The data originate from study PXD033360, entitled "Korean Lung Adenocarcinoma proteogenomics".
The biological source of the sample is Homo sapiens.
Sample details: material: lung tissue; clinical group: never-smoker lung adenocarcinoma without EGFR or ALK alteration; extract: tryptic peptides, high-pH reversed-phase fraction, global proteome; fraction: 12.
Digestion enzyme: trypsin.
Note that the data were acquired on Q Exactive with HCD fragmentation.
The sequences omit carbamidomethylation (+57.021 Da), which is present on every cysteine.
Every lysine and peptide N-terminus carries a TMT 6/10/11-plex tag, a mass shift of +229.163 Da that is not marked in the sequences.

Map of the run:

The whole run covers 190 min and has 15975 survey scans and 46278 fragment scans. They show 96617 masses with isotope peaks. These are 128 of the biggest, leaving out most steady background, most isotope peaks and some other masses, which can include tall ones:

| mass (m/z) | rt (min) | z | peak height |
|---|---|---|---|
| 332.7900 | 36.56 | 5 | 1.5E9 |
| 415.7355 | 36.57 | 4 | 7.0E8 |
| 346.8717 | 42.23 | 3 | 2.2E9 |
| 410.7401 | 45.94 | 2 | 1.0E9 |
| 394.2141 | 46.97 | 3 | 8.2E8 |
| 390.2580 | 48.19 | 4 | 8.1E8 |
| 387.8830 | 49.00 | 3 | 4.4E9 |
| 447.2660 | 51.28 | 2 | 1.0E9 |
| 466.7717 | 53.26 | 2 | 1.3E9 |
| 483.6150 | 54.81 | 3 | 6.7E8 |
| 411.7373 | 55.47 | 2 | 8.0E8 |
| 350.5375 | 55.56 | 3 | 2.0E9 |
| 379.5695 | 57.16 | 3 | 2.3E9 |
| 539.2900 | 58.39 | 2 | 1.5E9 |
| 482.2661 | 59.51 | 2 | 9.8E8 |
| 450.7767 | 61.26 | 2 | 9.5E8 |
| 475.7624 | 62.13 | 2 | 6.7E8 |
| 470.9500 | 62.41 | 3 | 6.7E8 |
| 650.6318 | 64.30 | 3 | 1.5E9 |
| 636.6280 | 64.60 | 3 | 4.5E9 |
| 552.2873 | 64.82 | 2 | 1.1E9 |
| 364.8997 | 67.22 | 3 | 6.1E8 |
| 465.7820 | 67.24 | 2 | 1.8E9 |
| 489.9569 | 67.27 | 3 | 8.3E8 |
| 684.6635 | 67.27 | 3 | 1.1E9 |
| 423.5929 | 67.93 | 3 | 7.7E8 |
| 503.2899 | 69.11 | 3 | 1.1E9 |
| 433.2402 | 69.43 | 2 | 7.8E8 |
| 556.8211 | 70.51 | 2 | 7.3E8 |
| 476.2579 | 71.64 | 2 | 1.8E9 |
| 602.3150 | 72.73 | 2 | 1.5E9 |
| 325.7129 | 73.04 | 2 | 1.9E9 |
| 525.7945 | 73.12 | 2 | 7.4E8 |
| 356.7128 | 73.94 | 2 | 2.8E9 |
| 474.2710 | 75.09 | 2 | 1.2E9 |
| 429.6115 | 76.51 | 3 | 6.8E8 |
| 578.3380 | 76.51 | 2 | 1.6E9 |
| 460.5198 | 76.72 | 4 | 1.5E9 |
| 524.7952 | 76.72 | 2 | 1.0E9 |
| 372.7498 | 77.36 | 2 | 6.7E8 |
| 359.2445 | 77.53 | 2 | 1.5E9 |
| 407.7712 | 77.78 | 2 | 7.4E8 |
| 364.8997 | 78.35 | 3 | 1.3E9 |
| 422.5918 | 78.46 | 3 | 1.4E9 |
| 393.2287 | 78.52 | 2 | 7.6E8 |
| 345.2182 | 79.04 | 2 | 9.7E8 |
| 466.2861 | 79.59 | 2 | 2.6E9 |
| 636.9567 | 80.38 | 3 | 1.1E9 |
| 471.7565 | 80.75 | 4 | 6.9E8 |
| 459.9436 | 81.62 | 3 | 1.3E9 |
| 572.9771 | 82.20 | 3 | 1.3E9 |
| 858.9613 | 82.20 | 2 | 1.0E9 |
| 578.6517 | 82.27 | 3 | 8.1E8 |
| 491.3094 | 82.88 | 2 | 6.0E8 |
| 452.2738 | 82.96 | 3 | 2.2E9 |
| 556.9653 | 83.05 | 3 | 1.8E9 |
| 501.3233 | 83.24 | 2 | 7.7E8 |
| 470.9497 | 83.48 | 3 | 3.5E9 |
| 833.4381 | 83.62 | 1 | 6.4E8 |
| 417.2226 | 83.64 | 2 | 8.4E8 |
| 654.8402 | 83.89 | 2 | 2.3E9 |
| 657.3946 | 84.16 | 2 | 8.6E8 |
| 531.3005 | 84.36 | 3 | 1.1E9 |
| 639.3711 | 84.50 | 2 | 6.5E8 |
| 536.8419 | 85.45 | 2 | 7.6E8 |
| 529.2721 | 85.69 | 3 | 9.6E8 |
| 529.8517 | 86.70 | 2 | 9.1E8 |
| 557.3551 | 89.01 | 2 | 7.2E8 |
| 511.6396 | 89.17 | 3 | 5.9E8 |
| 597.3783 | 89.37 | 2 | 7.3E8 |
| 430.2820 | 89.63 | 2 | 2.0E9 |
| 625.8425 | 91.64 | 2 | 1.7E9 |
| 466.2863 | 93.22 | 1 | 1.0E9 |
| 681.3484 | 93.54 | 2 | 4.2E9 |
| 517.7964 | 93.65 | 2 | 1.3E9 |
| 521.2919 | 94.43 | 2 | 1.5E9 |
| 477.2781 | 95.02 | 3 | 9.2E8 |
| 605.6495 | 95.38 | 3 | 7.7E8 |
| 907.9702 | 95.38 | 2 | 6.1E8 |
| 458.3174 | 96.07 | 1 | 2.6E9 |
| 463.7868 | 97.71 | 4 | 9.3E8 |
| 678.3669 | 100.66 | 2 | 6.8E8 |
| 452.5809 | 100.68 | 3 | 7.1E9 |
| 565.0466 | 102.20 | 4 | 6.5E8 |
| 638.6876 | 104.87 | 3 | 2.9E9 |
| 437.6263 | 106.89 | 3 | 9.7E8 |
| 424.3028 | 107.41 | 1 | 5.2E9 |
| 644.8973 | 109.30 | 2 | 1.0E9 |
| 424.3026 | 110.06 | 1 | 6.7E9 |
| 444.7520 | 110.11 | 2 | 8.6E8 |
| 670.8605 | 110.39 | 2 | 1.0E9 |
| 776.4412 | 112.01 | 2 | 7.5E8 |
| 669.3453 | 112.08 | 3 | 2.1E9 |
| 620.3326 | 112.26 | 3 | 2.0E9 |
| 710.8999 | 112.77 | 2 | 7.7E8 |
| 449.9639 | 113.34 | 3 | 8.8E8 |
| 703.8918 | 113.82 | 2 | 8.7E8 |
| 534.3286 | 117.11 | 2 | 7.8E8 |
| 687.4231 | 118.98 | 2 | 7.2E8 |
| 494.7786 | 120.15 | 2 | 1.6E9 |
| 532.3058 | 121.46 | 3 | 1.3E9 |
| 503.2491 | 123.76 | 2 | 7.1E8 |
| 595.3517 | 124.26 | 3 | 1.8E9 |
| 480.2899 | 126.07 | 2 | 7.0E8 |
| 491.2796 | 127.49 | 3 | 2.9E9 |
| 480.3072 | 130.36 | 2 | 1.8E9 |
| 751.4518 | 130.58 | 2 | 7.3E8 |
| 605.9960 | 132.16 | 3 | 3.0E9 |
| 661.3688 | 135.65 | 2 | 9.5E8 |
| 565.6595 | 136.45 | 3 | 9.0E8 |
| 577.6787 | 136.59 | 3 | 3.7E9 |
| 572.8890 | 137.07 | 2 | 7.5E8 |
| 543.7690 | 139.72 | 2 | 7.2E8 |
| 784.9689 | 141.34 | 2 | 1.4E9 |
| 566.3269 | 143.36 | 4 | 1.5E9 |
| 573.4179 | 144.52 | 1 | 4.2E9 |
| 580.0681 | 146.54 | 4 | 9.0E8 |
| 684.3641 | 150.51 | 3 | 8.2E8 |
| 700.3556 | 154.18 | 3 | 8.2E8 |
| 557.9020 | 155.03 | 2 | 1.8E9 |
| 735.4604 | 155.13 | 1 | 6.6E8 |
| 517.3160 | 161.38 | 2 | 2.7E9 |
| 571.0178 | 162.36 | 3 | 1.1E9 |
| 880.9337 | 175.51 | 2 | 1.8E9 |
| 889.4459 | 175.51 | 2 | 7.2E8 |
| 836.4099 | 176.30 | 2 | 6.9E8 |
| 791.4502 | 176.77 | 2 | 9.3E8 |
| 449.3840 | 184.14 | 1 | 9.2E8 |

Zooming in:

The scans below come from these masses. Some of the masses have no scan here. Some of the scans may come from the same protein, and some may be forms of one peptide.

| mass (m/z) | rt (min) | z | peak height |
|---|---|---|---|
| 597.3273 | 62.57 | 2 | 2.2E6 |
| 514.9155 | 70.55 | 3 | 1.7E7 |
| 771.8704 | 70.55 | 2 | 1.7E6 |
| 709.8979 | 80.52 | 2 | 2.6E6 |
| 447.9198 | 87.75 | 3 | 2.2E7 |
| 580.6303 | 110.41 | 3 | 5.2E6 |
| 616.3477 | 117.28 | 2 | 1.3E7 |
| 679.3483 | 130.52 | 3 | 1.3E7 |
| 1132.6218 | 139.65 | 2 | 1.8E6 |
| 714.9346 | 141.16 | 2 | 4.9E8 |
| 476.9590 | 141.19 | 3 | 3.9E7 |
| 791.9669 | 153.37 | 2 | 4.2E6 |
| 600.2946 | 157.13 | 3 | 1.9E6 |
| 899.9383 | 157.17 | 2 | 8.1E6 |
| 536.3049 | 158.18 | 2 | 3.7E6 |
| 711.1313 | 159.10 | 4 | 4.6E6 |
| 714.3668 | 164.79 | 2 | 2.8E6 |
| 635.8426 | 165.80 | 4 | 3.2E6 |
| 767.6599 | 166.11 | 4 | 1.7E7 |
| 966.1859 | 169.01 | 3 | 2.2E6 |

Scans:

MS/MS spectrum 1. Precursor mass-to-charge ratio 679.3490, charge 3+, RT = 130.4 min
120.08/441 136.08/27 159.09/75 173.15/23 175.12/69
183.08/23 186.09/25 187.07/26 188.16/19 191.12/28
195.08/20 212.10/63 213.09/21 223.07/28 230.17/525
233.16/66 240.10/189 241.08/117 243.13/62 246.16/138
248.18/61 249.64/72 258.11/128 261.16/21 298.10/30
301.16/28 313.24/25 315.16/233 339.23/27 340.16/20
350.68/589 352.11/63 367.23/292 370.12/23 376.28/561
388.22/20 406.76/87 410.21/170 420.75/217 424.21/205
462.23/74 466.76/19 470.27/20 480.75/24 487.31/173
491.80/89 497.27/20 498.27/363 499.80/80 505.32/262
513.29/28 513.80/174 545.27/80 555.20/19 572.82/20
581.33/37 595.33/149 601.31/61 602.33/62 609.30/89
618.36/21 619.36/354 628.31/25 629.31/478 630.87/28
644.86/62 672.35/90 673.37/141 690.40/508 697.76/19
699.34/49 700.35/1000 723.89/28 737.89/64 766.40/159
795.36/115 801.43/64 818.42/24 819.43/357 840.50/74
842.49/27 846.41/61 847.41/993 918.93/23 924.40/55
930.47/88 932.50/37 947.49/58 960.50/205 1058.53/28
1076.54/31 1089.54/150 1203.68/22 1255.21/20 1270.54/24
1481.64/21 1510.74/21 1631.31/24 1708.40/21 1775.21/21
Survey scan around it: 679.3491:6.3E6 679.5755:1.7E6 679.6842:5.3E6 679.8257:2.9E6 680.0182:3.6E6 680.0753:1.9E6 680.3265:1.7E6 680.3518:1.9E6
Peak identities: 120.08: imm. F, 186.09: int AN, 230.17: whole tag, 233.16: int FI-28, 240.10: int EQ-18, 243.13: int IE, 249.64: b2^2, 258.11: int EQ, 261.16: int FI, 315.16: b3^2, 339.23: a1, 350.68: b4^2, 367.23: b1, 376.28: y1, 424.21: b5^2, 470.27: a2, 480.75: b6^2, 487.31: y2-18, 498.27: b2, 505.32: y2, 545.27: b7^2, 601.31: a3, 602.33: y3-17, 609.30: b8^2, 619.36: y3, 629.31: b3, 672.35: a4, 673.37: y4-17, 690.40: y4, 700.35: b4, 801.43: y5-18, 847.41: b5, 930.47: y6-17, 932.50: a6, 947.49: y6, 960.50: b6, 1058.53: y7-18, 1076.54: y7, 1089.54: b7
Candidate: HMMAFIEQEANEK
Reliability: near certain
Other possibilities: n/a
Protein: V-type proton ATPase subunit E 1 (ATP6V1E1, P36543) (or a close relative)

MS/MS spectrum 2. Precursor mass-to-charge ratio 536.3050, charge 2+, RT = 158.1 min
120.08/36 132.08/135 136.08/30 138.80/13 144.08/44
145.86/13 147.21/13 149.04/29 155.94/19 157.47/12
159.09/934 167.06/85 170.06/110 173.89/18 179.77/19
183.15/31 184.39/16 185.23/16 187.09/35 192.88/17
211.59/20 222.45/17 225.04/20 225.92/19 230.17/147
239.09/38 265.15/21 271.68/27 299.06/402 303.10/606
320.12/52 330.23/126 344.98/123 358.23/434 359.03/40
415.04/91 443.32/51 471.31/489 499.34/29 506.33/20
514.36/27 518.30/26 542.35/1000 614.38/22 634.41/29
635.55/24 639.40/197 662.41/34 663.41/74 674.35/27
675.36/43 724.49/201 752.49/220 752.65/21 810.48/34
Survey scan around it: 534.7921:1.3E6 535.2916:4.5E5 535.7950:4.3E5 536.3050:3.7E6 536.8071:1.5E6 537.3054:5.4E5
Peak identities: 159.09: imm. W, 230.17: whole tag, 320.12: y2, 330.23: a1, 358.23: b1, 443.32: a2, 471.31: b2, 514.36: a3, 542.35: b3, 639.40: b4, 724.49: a5, 752.49: b5
Candidate: QLAPIWD
Reliability: very likely
Other possibilities: n/a
Protein: Protein disulfide-isomerase (P4HB, P07237)

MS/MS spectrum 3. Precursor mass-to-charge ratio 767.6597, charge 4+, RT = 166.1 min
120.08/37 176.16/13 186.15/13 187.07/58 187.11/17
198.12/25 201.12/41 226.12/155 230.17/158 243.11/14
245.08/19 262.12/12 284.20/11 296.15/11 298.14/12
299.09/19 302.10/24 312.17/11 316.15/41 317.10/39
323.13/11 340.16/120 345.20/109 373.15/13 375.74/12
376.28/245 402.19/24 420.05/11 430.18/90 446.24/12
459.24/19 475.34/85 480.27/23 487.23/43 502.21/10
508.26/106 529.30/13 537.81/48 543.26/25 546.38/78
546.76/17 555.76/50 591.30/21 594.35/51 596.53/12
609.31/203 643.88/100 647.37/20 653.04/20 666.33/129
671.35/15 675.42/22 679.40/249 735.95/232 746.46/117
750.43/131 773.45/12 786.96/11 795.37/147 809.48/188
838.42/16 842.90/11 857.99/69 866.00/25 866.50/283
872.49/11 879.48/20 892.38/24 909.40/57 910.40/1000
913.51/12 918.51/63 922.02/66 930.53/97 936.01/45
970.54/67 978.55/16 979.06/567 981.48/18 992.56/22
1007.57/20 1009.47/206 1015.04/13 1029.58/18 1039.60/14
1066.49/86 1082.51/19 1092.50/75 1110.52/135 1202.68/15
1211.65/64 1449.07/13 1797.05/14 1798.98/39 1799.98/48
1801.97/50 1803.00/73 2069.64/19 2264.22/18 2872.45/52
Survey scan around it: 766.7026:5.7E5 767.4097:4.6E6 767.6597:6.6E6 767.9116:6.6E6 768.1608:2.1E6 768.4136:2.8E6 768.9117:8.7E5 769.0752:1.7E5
Peak identities: 120.08: imm. F, 187.07: int GE, 198.12: int PQ-28, 201.12: int VT, 226.12: int PQ, 230.17: whole tag, 243.11: int QN, 245.08: int ED, 262.12: int NF, 284.20: int LAV, 298.14: int DVT-18, 302.10: int GED, 316.15: int DVT, 340.16: int PQN, 345.20: b1, 376.28: y1, 446.24: int NFLA, 475.34: y2, 480.27: a2, 487.23: int PQNF, 508.26: b2, 529.30: y8-17^2, 537.81: y8^2, 546.38: y3, 591.30: b3-18, 594.35: y9^2, 609.31: b3, 643.88: y10^2, 653.04: y16^3, 666.33: b4, 671.35: int PQNFLA, 675.42: y4, 679.40: y11^2, 735.95: y12^2, 746.46: y5, 795.37: b5, 809.48: y13^2, 857.99: y14-17^2, 866.50: y14^2, 892.38: b6-18, 910.40: b6, 918.51: y7, 922.02: y15-17^2, 930.53: y15^2, 970.54: y16-17^2, 979.06: y16^2, 981.48: a7, 1009.47: b7, 1029.58: y17^2, 1092.50: b8-18, 1110.52: b8
Candidate: DYTGEDVTPQNFLAVLRGDAEAVK as its M+1 isotope
Reliability: near certain
Other possibilities: n/a
Protein: Legumain (LGMN, Q99538)

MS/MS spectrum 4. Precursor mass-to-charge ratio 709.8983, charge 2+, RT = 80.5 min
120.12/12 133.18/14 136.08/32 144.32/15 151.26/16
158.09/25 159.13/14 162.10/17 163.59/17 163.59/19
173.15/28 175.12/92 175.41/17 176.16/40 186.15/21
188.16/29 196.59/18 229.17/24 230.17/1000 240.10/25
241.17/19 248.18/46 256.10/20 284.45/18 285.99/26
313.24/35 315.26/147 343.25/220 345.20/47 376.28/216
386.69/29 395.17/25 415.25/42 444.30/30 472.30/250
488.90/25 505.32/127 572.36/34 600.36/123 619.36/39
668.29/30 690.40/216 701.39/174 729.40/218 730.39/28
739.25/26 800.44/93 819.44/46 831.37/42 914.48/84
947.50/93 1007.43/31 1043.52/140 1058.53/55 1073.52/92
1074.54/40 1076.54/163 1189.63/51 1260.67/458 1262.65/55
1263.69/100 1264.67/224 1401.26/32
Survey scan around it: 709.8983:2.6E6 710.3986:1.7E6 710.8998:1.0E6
Relative to scan 1, this peptide measures about 617.24 Da lighter. The peaks in common include that scan's y1, y2, y3, y4, y6 and y7. Shifted by that mass: scan 1's b6 to 343.25 (b1 here), b7 to 472.30 (b2 here).
Peak identities: 230.17: whole tag, 315.26: a1, 343.25: b1, 376.28: y1, 444.30: a2, 472.30: b2, 505.32: y2, 572.36: a3, 600.36: b3, 619.36: y3, 690.40: y4, 729.40: b4, 800.44: b5, 819.44: y5, 914.48: b6, 947.50: y6, 1043.52: b7, 1058.53: y7-18, 1076.54: y7
Candidate: IEQEANEK
Reliability: near certain
Other possibilities: n/a
Protein: V-type proton ATPase subunit E 1 (ATP6V1E1, P36543) (or a close relative)

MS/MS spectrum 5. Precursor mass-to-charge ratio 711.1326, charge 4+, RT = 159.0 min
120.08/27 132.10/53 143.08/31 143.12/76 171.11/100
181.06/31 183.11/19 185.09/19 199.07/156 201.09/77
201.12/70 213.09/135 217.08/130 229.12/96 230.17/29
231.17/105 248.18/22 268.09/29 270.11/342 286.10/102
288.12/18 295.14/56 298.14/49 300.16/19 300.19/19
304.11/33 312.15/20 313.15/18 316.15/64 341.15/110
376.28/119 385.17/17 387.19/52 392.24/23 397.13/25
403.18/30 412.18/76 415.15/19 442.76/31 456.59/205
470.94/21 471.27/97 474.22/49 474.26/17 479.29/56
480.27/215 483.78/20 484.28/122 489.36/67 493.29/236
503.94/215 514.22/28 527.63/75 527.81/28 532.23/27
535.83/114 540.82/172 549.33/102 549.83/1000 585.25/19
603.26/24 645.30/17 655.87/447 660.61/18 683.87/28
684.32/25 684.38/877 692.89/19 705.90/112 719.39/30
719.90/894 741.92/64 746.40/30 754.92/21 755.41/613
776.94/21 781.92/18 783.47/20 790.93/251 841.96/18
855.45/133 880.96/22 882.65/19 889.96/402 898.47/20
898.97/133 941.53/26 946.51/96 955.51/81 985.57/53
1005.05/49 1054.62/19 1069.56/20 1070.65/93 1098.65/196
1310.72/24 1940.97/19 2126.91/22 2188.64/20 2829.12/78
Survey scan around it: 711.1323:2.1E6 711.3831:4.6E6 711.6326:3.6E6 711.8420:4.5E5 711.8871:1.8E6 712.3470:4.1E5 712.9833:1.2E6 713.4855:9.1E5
Peak identities: 132.10: y1, 143.08: int AA, 143.12: int VA-28, 171.11: int VA, 183.11: int SL-18, 185.09: int PD-28, 199.07: int ES-18, 201.09: int AE, 201.12: int SL, 213.09: int PD, 217.08: int ES, 229.12: int VE, 230.17: whole tag, 231.17: y2, 270.11: int PDG, 286.10: int ESS-18, 288.12: int AES, 298.14: int VES-18, 300.16: int EVA, 300.19: int SLV, 304.11: int ESS, 316.15: int VES, 341.15: int PDGA, 387.19: int SEVA, 392.24: b6^2, 403.18: int VESS, 412.18: int PDGAA, 442.76: b7^2, 484.28: b8-18^2, 493.29: b8^2, 540.82: b9-18^2, 549.83: b9^2, 655.87: b11^2, 684.38: b12^2, 719.90: b13^2, 746.40: b14-18^2, 755.41: b14^2, 781.92: b15-18^2, 783.47: b6, 790.93: b15^2, 855.45: b16^2, 889.96: b17-18^2, 898.97: b17^2, 946.51: b18-18^2, 955.51: b18^2, 985.57: b8, 1005.05: b19^2, 1069.56: b20^2, 1070.65: a9, 1098.65: b9, 1310.72: b11
Candidate: RTGPAATTLPDGAAAESLVESSEVAVI
Reliability: near certain
Other possibilities: n/a
Protein: Protein disulfide-isomerase (P4HB, P07237)

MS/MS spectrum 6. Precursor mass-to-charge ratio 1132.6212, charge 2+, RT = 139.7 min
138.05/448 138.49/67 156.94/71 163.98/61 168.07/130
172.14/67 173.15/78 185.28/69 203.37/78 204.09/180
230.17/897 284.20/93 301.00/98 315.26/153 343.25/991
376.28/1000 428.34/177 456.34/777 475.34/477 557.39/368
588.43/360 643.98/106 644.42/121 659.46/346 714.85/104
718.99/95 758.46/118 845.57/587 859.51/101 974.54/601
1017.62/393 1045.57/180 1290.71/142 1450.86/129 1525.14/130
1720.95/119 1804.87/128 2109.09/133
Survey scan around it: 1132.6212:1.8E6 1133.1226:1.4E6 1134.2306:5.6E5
Peak identities: 230.17: whole tag, 284.20: int VAL, 315.26: a1, 343.25: b1, 376.28: y1, 428.34: a2, 456.34: b2, 475.34: y2, 557.39: b3, 588.43: y3, 644.42: b4, 659.46: y4, 758.46: b5, 845.57: y6, 859.51: b6, 974.54: b7, 1017.62: y8, 1045.57: b8, 1290.71: y11
Candidate: LITSNTDASDGDSVALVK
Reliability: near certain
Other possibilities: n/a
Protein: Golgin subfamily B member 1 (GOLGB1, Q14789)

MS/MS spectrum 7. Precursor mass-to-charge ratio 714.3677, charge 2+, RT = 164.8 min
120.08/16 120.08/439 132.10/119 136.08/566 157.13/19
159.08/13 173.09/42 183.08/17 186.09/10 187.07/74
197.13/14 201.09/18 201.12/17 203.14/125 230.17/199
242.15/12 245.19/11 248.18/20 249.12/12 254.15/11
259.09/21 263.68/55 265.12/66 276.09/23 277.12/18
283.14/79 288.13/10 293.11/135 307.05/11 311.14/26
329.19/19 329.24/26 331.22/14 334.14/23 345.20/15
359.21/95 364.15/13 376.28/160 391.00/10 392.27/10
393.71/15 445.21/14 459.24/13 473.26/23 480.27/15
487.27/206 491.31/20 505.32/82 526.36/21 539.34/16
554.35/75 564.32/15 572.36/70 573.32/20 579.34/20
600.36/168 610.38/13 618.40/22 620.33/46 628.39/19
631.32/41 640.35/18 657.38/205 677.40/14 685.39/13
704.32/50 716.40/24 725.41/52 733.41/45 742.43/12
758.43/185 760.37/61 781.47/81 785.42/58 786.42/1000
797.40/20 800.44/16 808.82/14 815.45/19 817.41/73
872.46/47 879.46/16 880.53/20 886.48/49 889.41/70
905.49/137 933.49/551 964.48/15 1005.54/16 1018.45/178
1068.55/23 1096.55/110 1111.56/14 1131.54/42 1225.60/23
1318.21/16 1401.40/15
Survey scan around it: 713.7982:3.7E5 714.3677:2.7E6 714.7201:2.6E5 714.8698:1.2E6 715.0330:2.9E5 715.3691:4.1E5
Peak identities: 120.08: imm. F, 132.10: y1, 136.08: imm. Y, 159.08: int GE-28, 173.09: int EA-28, 183.08: int EA-18, 187.07: int GE, 201.09: int EA, 203.14: y2, 230.17: whole tag, 242.15: int QL, 249.12: int EF-28, 265.12: int YE-28, 277.12: int EF, 283.14: int FY-28, 293.11: int YE, 311.14: int FY, 331.22: a1, 334.14: int GEF, 359.21: b1, 364.15: int YEA, 487.27: b2, 572.36: a3, 600.36: b3, 640.35: b4-17, 657.38: b4, 758.43: a5, 786.42: b5, 905.49: a6, 933.49: b6, 1068.55: a7, 1096.55: b7, 1225.60: b8
Candidate: EQLGEFYEAL
Reliability: near certain
Other possibilities: n/a
Protein: Alpha-1-acid glycoprotein 1 (ORM1, P02763) (or a close relative)

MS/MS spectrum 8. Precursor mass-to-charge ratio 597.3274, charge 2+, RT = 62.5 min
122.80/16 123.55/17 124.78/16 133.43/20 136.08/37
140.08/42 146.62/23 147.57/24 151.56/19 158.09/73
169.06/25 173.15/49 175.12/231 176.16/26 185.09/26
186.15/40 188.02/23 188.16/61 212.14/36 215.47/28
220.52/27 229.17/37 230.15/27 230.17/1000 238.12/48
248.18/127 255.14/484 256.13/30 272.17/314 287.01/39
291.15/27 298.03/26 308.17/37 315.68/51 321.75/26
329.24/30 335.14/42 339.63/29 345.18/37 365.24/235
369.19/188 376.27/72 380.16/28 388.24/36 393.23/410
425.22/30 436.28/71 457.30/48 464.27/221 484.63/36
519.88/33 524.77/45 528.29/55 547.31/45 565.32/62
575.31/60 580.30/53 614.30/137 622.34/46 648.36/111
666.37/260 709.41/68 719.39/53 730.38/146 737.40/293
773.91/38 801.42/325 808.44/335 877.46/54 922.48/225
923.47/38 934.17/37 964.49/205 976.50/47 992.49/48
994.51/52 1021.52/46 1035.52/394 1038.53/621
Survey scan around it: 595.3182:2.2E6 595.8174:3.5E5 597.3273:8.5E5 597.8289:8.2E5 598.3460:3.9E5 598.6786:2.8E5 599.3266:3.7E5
Peak identities: 136.08: imm. Y, 158.09: y1-17, 175.12: y1, 230.17: whole tag, 255.14: y2-17, 272.17: y2, 345.18: int ATTA, 365.24: a1, 369.19: y3-17, 393.23: b1, 436.28: a2, 464.27: b2, 528.29: y5, 547.31: b3-18, 565.32: b3, 648.36: b4-18, 666.37: b4, 709.41: a5, 719.39: b5-18, 730.38: y7, 737.40: b5, 801.42: y8, 808.44: b6, 922.48: b7
Candidate: YATTAANPR
Reliability: near certain
Other possibilities: n/a
Protein: Legumain (LGMN, Q99538)

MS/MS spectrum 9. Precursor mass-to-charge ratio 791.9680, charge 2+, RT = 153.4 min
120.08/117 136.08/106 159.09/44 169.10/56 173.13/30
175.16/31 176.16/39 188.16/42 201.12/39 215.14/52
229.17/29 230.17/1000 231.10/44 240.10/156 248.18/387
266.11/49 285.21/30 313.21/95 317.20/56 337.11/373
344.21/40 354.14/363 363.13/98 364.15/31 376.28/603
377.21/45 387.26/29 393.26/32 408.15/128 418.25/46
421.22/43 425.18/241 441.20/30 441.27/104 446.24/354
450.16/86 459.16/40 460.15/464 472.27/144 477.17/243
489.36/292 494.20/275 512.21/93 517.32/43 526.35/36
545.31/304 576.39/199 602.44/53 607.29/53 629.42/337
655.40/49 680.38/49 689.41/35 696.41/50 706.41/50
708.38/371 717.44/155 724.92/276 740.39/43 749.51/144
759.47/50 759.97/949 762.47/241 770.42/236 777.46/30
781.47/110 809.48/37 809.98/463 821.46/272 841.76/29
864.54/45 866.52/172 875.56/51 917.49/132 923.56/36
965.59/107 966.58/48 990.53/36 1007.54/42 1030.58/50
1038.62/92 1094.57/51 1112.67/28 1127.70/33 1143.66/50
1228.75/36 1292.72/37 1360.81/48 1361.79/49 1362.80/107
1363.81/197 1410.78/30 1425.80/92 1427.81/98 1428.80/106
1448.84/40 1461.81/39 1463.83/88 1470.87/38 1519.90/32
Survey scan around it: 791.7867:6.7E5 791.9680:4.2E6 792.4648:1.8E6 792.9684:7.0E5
Peak identities: 136.08: imm. Y, 159.09: imm. W, 230.17: whole tag, 317.20: b1, 376.28: y1, 418.25: a2, 446.24: b2, 489.36: y2, 517.32: a3, 545.31: b3, 576.39: y3, 680.38: a4, 708.38: b4, 762.47: y4, 821.46: b5, 875.56: y5, 1007.54: b6, 1038.62: y6, 1094.57: b7
Candidate: SEVYIWSLK
Reliability: near certain
Other possibilities: n/a
Protein: DENN domain-containing protein 3 (DENND3, A2RUS2)

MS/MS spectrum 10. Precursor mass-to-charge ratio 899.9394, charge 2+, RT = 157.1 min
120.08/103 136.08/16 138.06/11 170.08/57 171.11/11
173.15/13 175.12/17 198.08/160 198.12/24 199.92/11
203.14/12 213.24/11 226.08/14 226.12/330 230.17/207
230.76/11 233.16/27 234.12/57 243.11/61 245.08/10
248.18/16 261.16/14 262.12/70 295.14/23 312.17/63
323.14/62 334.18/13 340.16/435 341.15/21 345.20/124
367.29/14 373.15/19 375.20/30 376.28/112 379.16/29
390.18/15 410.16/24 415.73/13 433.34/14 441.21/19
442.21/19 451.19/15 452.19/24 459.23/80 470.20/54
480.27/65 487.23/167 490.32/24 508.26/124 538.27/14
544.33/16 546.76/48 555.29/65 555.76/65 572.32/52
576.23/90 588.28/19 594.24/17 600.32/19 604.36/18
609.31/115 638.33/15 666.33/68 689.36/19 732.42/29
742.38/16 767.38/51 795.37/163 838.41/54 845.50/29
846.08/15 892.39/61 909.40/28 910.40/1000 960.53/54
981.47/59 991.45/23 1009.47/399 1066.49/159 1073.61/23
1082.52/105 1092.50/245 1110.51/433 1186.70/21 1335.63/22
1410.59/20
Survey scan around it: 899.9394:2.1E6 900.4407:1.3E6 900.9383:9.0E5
Peak identities: 120.08: imm. F, 136.08: imm. Y, 198.12: int PQ-28, 203.14: y2, 226.12: int PQ, 230.17: whole tag, 233.16: int FL-28, 234.12: int NF-28, 243.11: int QN, 245.08: int ED, 261.16: int FL, 262.12: int NF, 340.16: int PQN, 345.20: b1, 375.20: int NFL, 390.18: int QNF, 441.21: int TPQN, 480.27: a2, 487.23: int PQNF, 508.26: b2, 600.32: int PQNFL, 609.31: b3, 666.33: b4, 689.36: y6, 767.38: a5, 795.37: b5, 892.39: b6-18, 910.40: b6, 981.47: a7, 991.45: b7-18, 1009.47: b7, 1082.52: a8, 1092.50: b8-18, 1110.51: b8, 1335.63: b10
Candidate: DYTGEDVTPQNFLA
Reliability: near certain
Other possibilities: n/a
Protein: Legumain (LGMN, Q99538)

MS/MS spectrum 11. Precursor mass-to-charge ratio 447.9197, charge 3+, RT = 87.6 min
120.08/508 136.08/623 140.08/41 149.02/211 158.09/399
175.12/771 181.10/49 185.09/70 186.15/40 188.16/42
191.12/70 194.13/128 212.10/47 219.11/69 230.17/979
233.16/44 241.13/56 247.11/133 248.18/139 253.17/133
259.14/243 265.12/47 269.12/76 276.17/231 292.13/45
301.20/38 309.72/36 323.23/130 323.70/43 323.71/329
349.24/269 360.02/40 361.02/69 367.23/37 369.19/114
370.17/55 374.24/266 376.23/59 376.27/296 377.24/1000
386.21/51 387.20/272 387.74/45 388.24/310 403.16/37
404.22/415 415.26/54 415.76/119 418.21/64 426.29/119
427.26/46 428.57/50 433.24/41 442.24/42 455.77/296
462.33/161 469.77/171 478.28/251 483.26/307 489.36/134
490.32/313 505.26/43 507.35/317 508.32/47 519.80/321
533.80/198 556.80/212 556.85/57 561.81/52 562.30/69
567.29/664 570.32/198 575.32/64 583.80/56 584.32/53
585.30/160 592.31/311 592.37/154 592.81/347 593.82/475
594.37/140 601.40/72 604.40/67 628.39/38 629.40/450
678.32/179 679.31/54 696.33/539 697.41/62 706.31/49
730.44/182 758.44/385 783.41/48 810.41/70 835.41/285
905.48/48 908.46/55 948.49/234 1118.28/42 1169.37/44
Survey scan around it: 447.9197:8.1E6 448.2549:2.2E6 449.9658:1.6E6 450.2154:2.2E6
Peak identities: 120.08: imm. F, 136.08: imm. Y, 158.09: y1-17, 175.12: y1, 230.17: whole tag, 259.14: y2-17, 276.17: y2, 292.13: int YQ, 323.71: b3^2, 349.24: a1, 377.24: b1, 386.21: y3-18, 387.20: y3-17, 388.24: b4^2, 404.22: y3, 418.21: y6-17^2, 442.24: prec-17^3, 462.33: a2, 469.77: b5^2, 483.26: y7^2, 490.32: b2, 533.80: b6^2, 567.29: y4, 575.32: b7-18^2, 584.32: b7^2, 629.40: b3-17, 678.32: y5-18, 679.31: y5-17, 696.33: y5, 758.44: b4-17, 835.41: y6-17, 948.49: y7-17
Candidate: FLREYQTR
Reliability: near certain
Other possibilities: n/a
Protein: Alpha-1-acid glycoprotein 1 (ORM1, P02763) (or a close relative)

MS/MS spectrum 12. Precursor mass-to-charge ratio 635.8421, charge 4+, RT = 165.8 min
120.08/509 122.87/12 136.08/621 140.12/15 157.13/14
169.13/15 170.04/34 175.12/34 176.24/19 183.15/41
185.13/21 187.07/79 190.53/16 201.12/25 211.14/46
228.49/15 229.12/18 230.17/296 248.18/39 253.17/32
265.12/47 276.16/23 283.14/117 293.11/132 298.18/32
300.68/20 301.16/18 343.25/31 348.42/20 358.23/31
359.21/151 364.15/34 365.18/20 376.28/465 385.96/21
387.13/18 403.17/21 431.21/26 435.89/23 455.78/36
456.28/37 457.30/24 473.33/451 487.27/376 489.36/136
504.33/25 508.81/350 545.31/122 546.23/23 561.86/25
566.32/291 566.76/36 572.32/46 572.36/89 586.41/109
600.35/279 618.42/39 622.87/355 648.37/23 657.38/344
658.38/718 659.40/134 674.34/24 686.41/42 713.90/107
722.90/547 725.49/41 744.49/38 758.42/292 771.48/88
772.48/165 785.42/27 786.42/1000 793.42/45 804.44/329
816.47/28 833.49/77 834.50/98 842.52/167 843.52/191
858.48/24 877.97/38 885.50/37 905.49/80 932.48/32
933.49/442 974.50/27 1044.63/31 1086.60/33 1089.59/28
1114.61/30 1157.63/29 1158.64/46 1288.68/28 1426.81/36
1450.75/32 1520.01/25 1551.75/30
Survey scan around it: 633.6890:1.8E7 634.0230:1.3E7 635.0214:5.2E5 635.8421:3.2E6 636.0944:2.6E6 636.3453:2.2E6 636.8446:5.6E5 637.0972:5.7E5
Peak identities: none made
Candidate: unidentified

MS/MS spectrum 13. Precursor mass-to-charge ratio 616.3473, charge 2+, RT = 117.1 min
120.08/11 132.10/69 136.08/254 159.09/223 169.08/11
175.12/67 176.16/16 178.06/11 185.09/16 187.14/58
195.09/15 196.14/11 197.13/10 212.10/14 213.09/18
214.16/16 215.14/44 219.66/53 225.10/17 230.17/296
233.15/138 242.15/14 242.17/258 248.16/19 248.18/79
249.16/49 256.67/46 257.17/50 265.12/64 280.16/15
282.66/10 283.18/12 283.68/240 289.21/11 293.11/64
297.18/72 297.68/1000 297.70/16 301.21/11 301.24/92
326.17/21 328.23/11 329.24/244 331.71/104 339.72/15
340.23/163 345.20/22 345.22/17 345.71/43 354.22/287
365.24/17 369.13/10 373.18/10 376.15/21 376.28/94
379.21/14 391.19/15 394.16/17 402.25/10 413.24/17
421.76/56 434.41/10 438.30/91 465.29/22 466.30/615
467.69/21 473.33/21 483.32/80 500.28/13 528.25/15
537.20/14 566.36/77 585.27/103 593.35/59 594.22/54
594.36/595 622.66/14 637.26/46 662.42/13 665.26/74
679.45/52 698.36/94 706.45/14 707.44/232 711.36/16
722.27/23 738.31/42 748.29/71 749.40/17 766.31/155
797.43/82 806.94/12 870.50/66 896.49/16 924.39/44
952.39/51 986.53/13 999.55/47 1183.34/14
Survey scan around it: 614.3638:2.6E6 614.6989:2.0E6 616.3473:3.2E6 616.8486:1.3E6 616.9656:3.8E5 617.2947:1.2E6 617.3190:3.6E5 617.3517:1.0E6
Peak identities: 132.10: y1, 136.08: imm. Y, 215.14: y2-18, 230.17: whole tag, 233.15: y2, 301.24: a1, 329.24: b1, 345.22: b4-18^2, 345.71: b4-17^2, 354.22: b4^2, 376.15: int YET-18, 379.21: int HQL, 394.16: int YET, 438.30: a2, 466.30: b2, 500.28: b6^2, 566.36: a3, 594.36: b3, 679.45: a4, 707.44: b4, 870.50: b5, 999.55: b6
Candidate: VHQLYETI
Reliability: near certain
Other possibilities: n/a
Protein: Dynactin subunit 2 (DCTN2, Q13561)

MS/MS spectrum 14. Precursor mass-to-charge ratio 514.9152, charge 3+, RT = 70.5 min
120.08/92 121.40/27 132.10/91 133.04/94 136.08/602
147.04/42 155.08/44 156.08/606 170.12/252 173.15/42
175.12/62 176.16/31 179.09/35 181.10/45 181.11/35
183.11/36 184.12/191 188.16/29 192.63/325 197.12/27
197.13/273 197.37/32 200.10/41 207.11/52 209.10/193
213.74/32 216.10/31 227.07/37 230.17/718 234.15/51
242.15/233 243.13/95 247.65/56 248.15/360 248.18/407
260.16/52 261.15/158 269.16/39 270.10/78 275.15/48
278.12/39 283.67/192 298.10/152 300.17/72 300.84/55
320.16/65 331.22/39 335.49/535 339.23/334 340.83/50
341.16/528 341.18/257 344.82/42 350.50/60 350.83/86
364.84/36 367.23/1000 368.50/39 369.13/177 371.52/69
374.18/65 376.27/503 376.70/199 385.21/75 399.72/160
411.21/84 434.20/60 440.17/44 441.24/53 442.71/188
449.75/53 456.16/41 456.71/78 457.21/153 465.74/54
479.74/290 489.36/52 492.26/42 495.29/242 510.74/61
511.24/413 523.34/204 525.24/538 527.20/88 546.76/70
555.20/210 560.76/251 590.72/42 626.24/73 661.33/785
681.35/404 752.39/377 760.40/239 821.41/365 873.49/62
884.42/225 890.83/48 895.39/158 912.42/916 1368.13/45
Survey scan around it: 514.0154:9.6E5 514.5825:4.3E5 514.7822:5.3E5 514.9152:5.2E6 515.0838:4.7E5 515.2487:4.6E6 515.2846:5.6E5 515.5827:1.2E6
Peak identities: 132.10: y1, 133.04: imm. C(cam), 136.08: imm. Y, 184.12: b1^2, 230.17: whole tag, 242.15: y2-18, 243.13: y2-17, 248.15: b2^2, 260.16: y2, 275.15: b3-17^2, 283.67: b3^2, 339.23: a1, 341.18: b4^2, 367.23: b1, 369.13: int ACH, 376.70: b5^2, 440.17: int ACHA, 456.71: b6^2, 495.29: b2, 525.24: b7^2, 560.76: b8^2, 681.35: b4, 752.39: b5, 884.42: a6, 895.39: b6-17, 912.42: b6
Candidate: HQADACHAYQI
Reliability: near certain
Other possibilities: n/a
Protein: Legumain (LGMN, Q99538)

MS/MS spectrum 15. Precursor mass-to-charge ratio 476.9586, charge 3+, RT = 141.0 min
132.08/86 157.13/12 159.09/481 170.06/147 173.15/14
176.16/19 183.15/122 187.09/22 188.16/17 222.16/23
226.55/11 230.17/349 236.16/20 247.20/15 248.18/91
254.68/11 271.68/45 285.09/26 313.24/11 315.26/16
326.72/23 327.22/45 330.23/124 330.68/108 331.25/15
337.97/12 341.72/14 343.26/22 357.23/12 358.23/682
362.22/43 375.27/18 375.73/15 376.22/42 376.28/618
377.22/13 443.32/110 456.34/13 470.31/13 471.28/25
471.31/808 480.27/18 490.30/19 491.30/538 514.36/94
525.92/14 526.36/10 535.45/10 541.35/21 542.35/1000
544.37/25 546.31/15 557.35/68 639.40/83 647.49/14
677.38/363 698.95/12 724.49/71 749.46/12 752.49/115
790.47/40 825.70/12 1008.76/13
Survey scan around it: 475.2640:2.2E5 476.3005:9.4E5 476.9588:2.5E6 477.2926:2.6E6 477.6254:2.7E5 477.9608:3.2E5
Relative to scan 2, the neutral mass is about 357.26 Da heavier. The peaks in common include scan 2's b1, b2, b3, b4 and b5. Moved by the same mass: scan 2's y2 to 677.38 (y3 here).
Peak identities: 159.09: imm. W, 230.17: whole tag, 330.23: a1, 330.68: y3-17^2, 358.23: b1, 376.28: y1, 443.32: a2, 471.28: prec-17^3, 471.31: b2, 491.30: y2, 514.36: a3, 542.35: b3, 639.40: b4, 677.38: y3, 724.49: a5, 752.49: b5, 790.47: y4
Candidate: QLAPIWDK
Reliability: near certain
Other possibilities: n/a
Protein: Protein disulfide-isomerase (P4HB, P07237)

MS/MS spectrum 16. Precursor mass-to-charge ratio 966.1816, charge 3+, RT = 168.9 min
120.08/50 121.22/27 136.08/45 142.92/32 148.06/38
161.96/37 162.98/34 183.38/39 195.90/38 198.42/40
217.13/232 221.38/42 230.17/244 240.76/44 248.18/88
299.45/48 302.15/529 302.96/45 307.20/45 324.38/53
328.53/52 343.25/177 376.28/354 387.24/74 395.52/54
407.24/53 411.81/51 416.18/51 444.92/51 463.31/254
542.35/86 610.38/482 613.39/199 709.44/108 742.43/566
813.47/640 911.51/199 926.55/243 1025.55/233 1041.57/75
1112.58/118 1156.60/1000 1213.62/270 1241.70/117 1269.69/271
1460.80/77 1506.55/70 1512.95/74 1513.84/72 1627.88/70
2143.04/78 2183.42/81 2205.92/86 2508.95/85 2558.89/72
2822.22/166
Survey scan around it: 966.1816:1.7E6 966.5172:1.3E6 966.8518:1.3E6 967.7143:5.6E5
Peak identities: 120.08: imm. F, 230.17: whole tag, 302.15: int PFG, 343.25: b1, 376.28: y1, 463.31: y2, 542.35: b3, 610.38: y3, 613.39: b4, 709.44: y4, 742.43: b5, 813.47: b6, 911.51: y6, 926.55: b7, 1025.55: y7, 1041.57: b8, 1112.58: y8, 1156.60: b9, 1213.62: y9, 1241.70: a10, 1269.69: b10
Candidate: LQAAEAIDDIPFGITSNSDVFSK
Reliability: near certain
Other possibilities: n/a
Protein: Protein disulfide-isomerase (P4HB, P07237)

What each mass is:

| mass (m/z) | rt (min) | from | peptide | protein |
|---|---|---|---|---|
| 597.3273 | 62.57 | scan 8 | YATTAANPR | LGMN |
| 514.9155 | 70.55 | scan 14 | HQADACHAYQI | LGMN |
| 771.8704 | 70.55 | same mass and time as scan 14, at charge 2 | HQADACHAYQI | LGMN |
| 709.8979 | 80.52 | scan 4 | IEQEANEK | ATP6V1E1 (or a close relative) |
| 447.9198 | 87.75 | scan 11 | FLREYQTR | ORM1 (or a close relative) |
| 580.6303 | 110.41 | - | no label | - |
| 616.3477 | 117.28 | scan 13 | VHQLYETI | DCTN2 |
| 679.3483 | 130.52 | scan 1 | HMMAFIEQEANEK | ATP6V1E1 (or a close relative) |
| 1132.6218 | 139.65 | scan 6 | LITSNTDASDGDSVALVK | GOLGB1 |
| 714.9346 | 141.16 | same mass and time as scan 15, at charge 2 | QLAPIWDK | P4HB |
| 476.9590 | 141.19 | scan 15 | QLAPIWDK | P4HB |
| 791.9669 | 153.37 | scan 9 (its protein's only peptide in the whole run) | SEVYIWSLK | DENND3 (rests on one peptide) |
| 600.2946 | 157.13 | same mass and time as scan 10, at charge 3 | DYTGEDVTPQNFLA | LGMN |
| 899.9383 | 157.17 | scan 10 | DYTGEDVTPQNFLA | LGMN |
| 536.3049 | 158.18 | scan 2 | QLAPIWD | P4HB |
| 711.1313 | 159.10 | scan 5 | RTGPAATTLPDGAAAESLVESSEVAVI | P4HB |
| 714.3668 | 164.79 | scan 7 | EQLGEFYEAL | ORM1 (or a close relative) |
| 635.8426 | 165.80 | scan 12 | no label | - |
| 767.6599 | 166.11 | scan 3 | DYTGEDVTPQNFLAVLRGDAEAVK as its M+1 isotope | LGMN |
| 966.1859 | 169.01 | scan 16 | LQAAEAIDDIPFGITSNSDVFSK | P4HB |

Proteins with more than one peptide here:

- Scans 1 and 4: 2 peptides of V-type proton ATPase subunit E 1 (ATP6V1E1, P36543). These scans cover residues 14-26 of its 226 residues. Each could also come from a close relative.
- Scans 2, 5, 15 and 16: 4 peptides of Protein disulfide-isomerase (P4HB, P07237). These scans cover residues 132-158, 173-195 and 402-409 of its 508 residues.
- Scans 3, 8, 10 and 14: 4 peptides of Legumain (LGMN, Q99538). These scans cover residues 45-55, 102-125 and 205-213 of its 433 residues.
- Scans 7 and 11: 2 peptides of Alpha-1-acid glycoprotein 1 (ORM1, P02763). These scans cover residues 79-86 and 154-163 of its 201 residues. Each could also come from a close relative.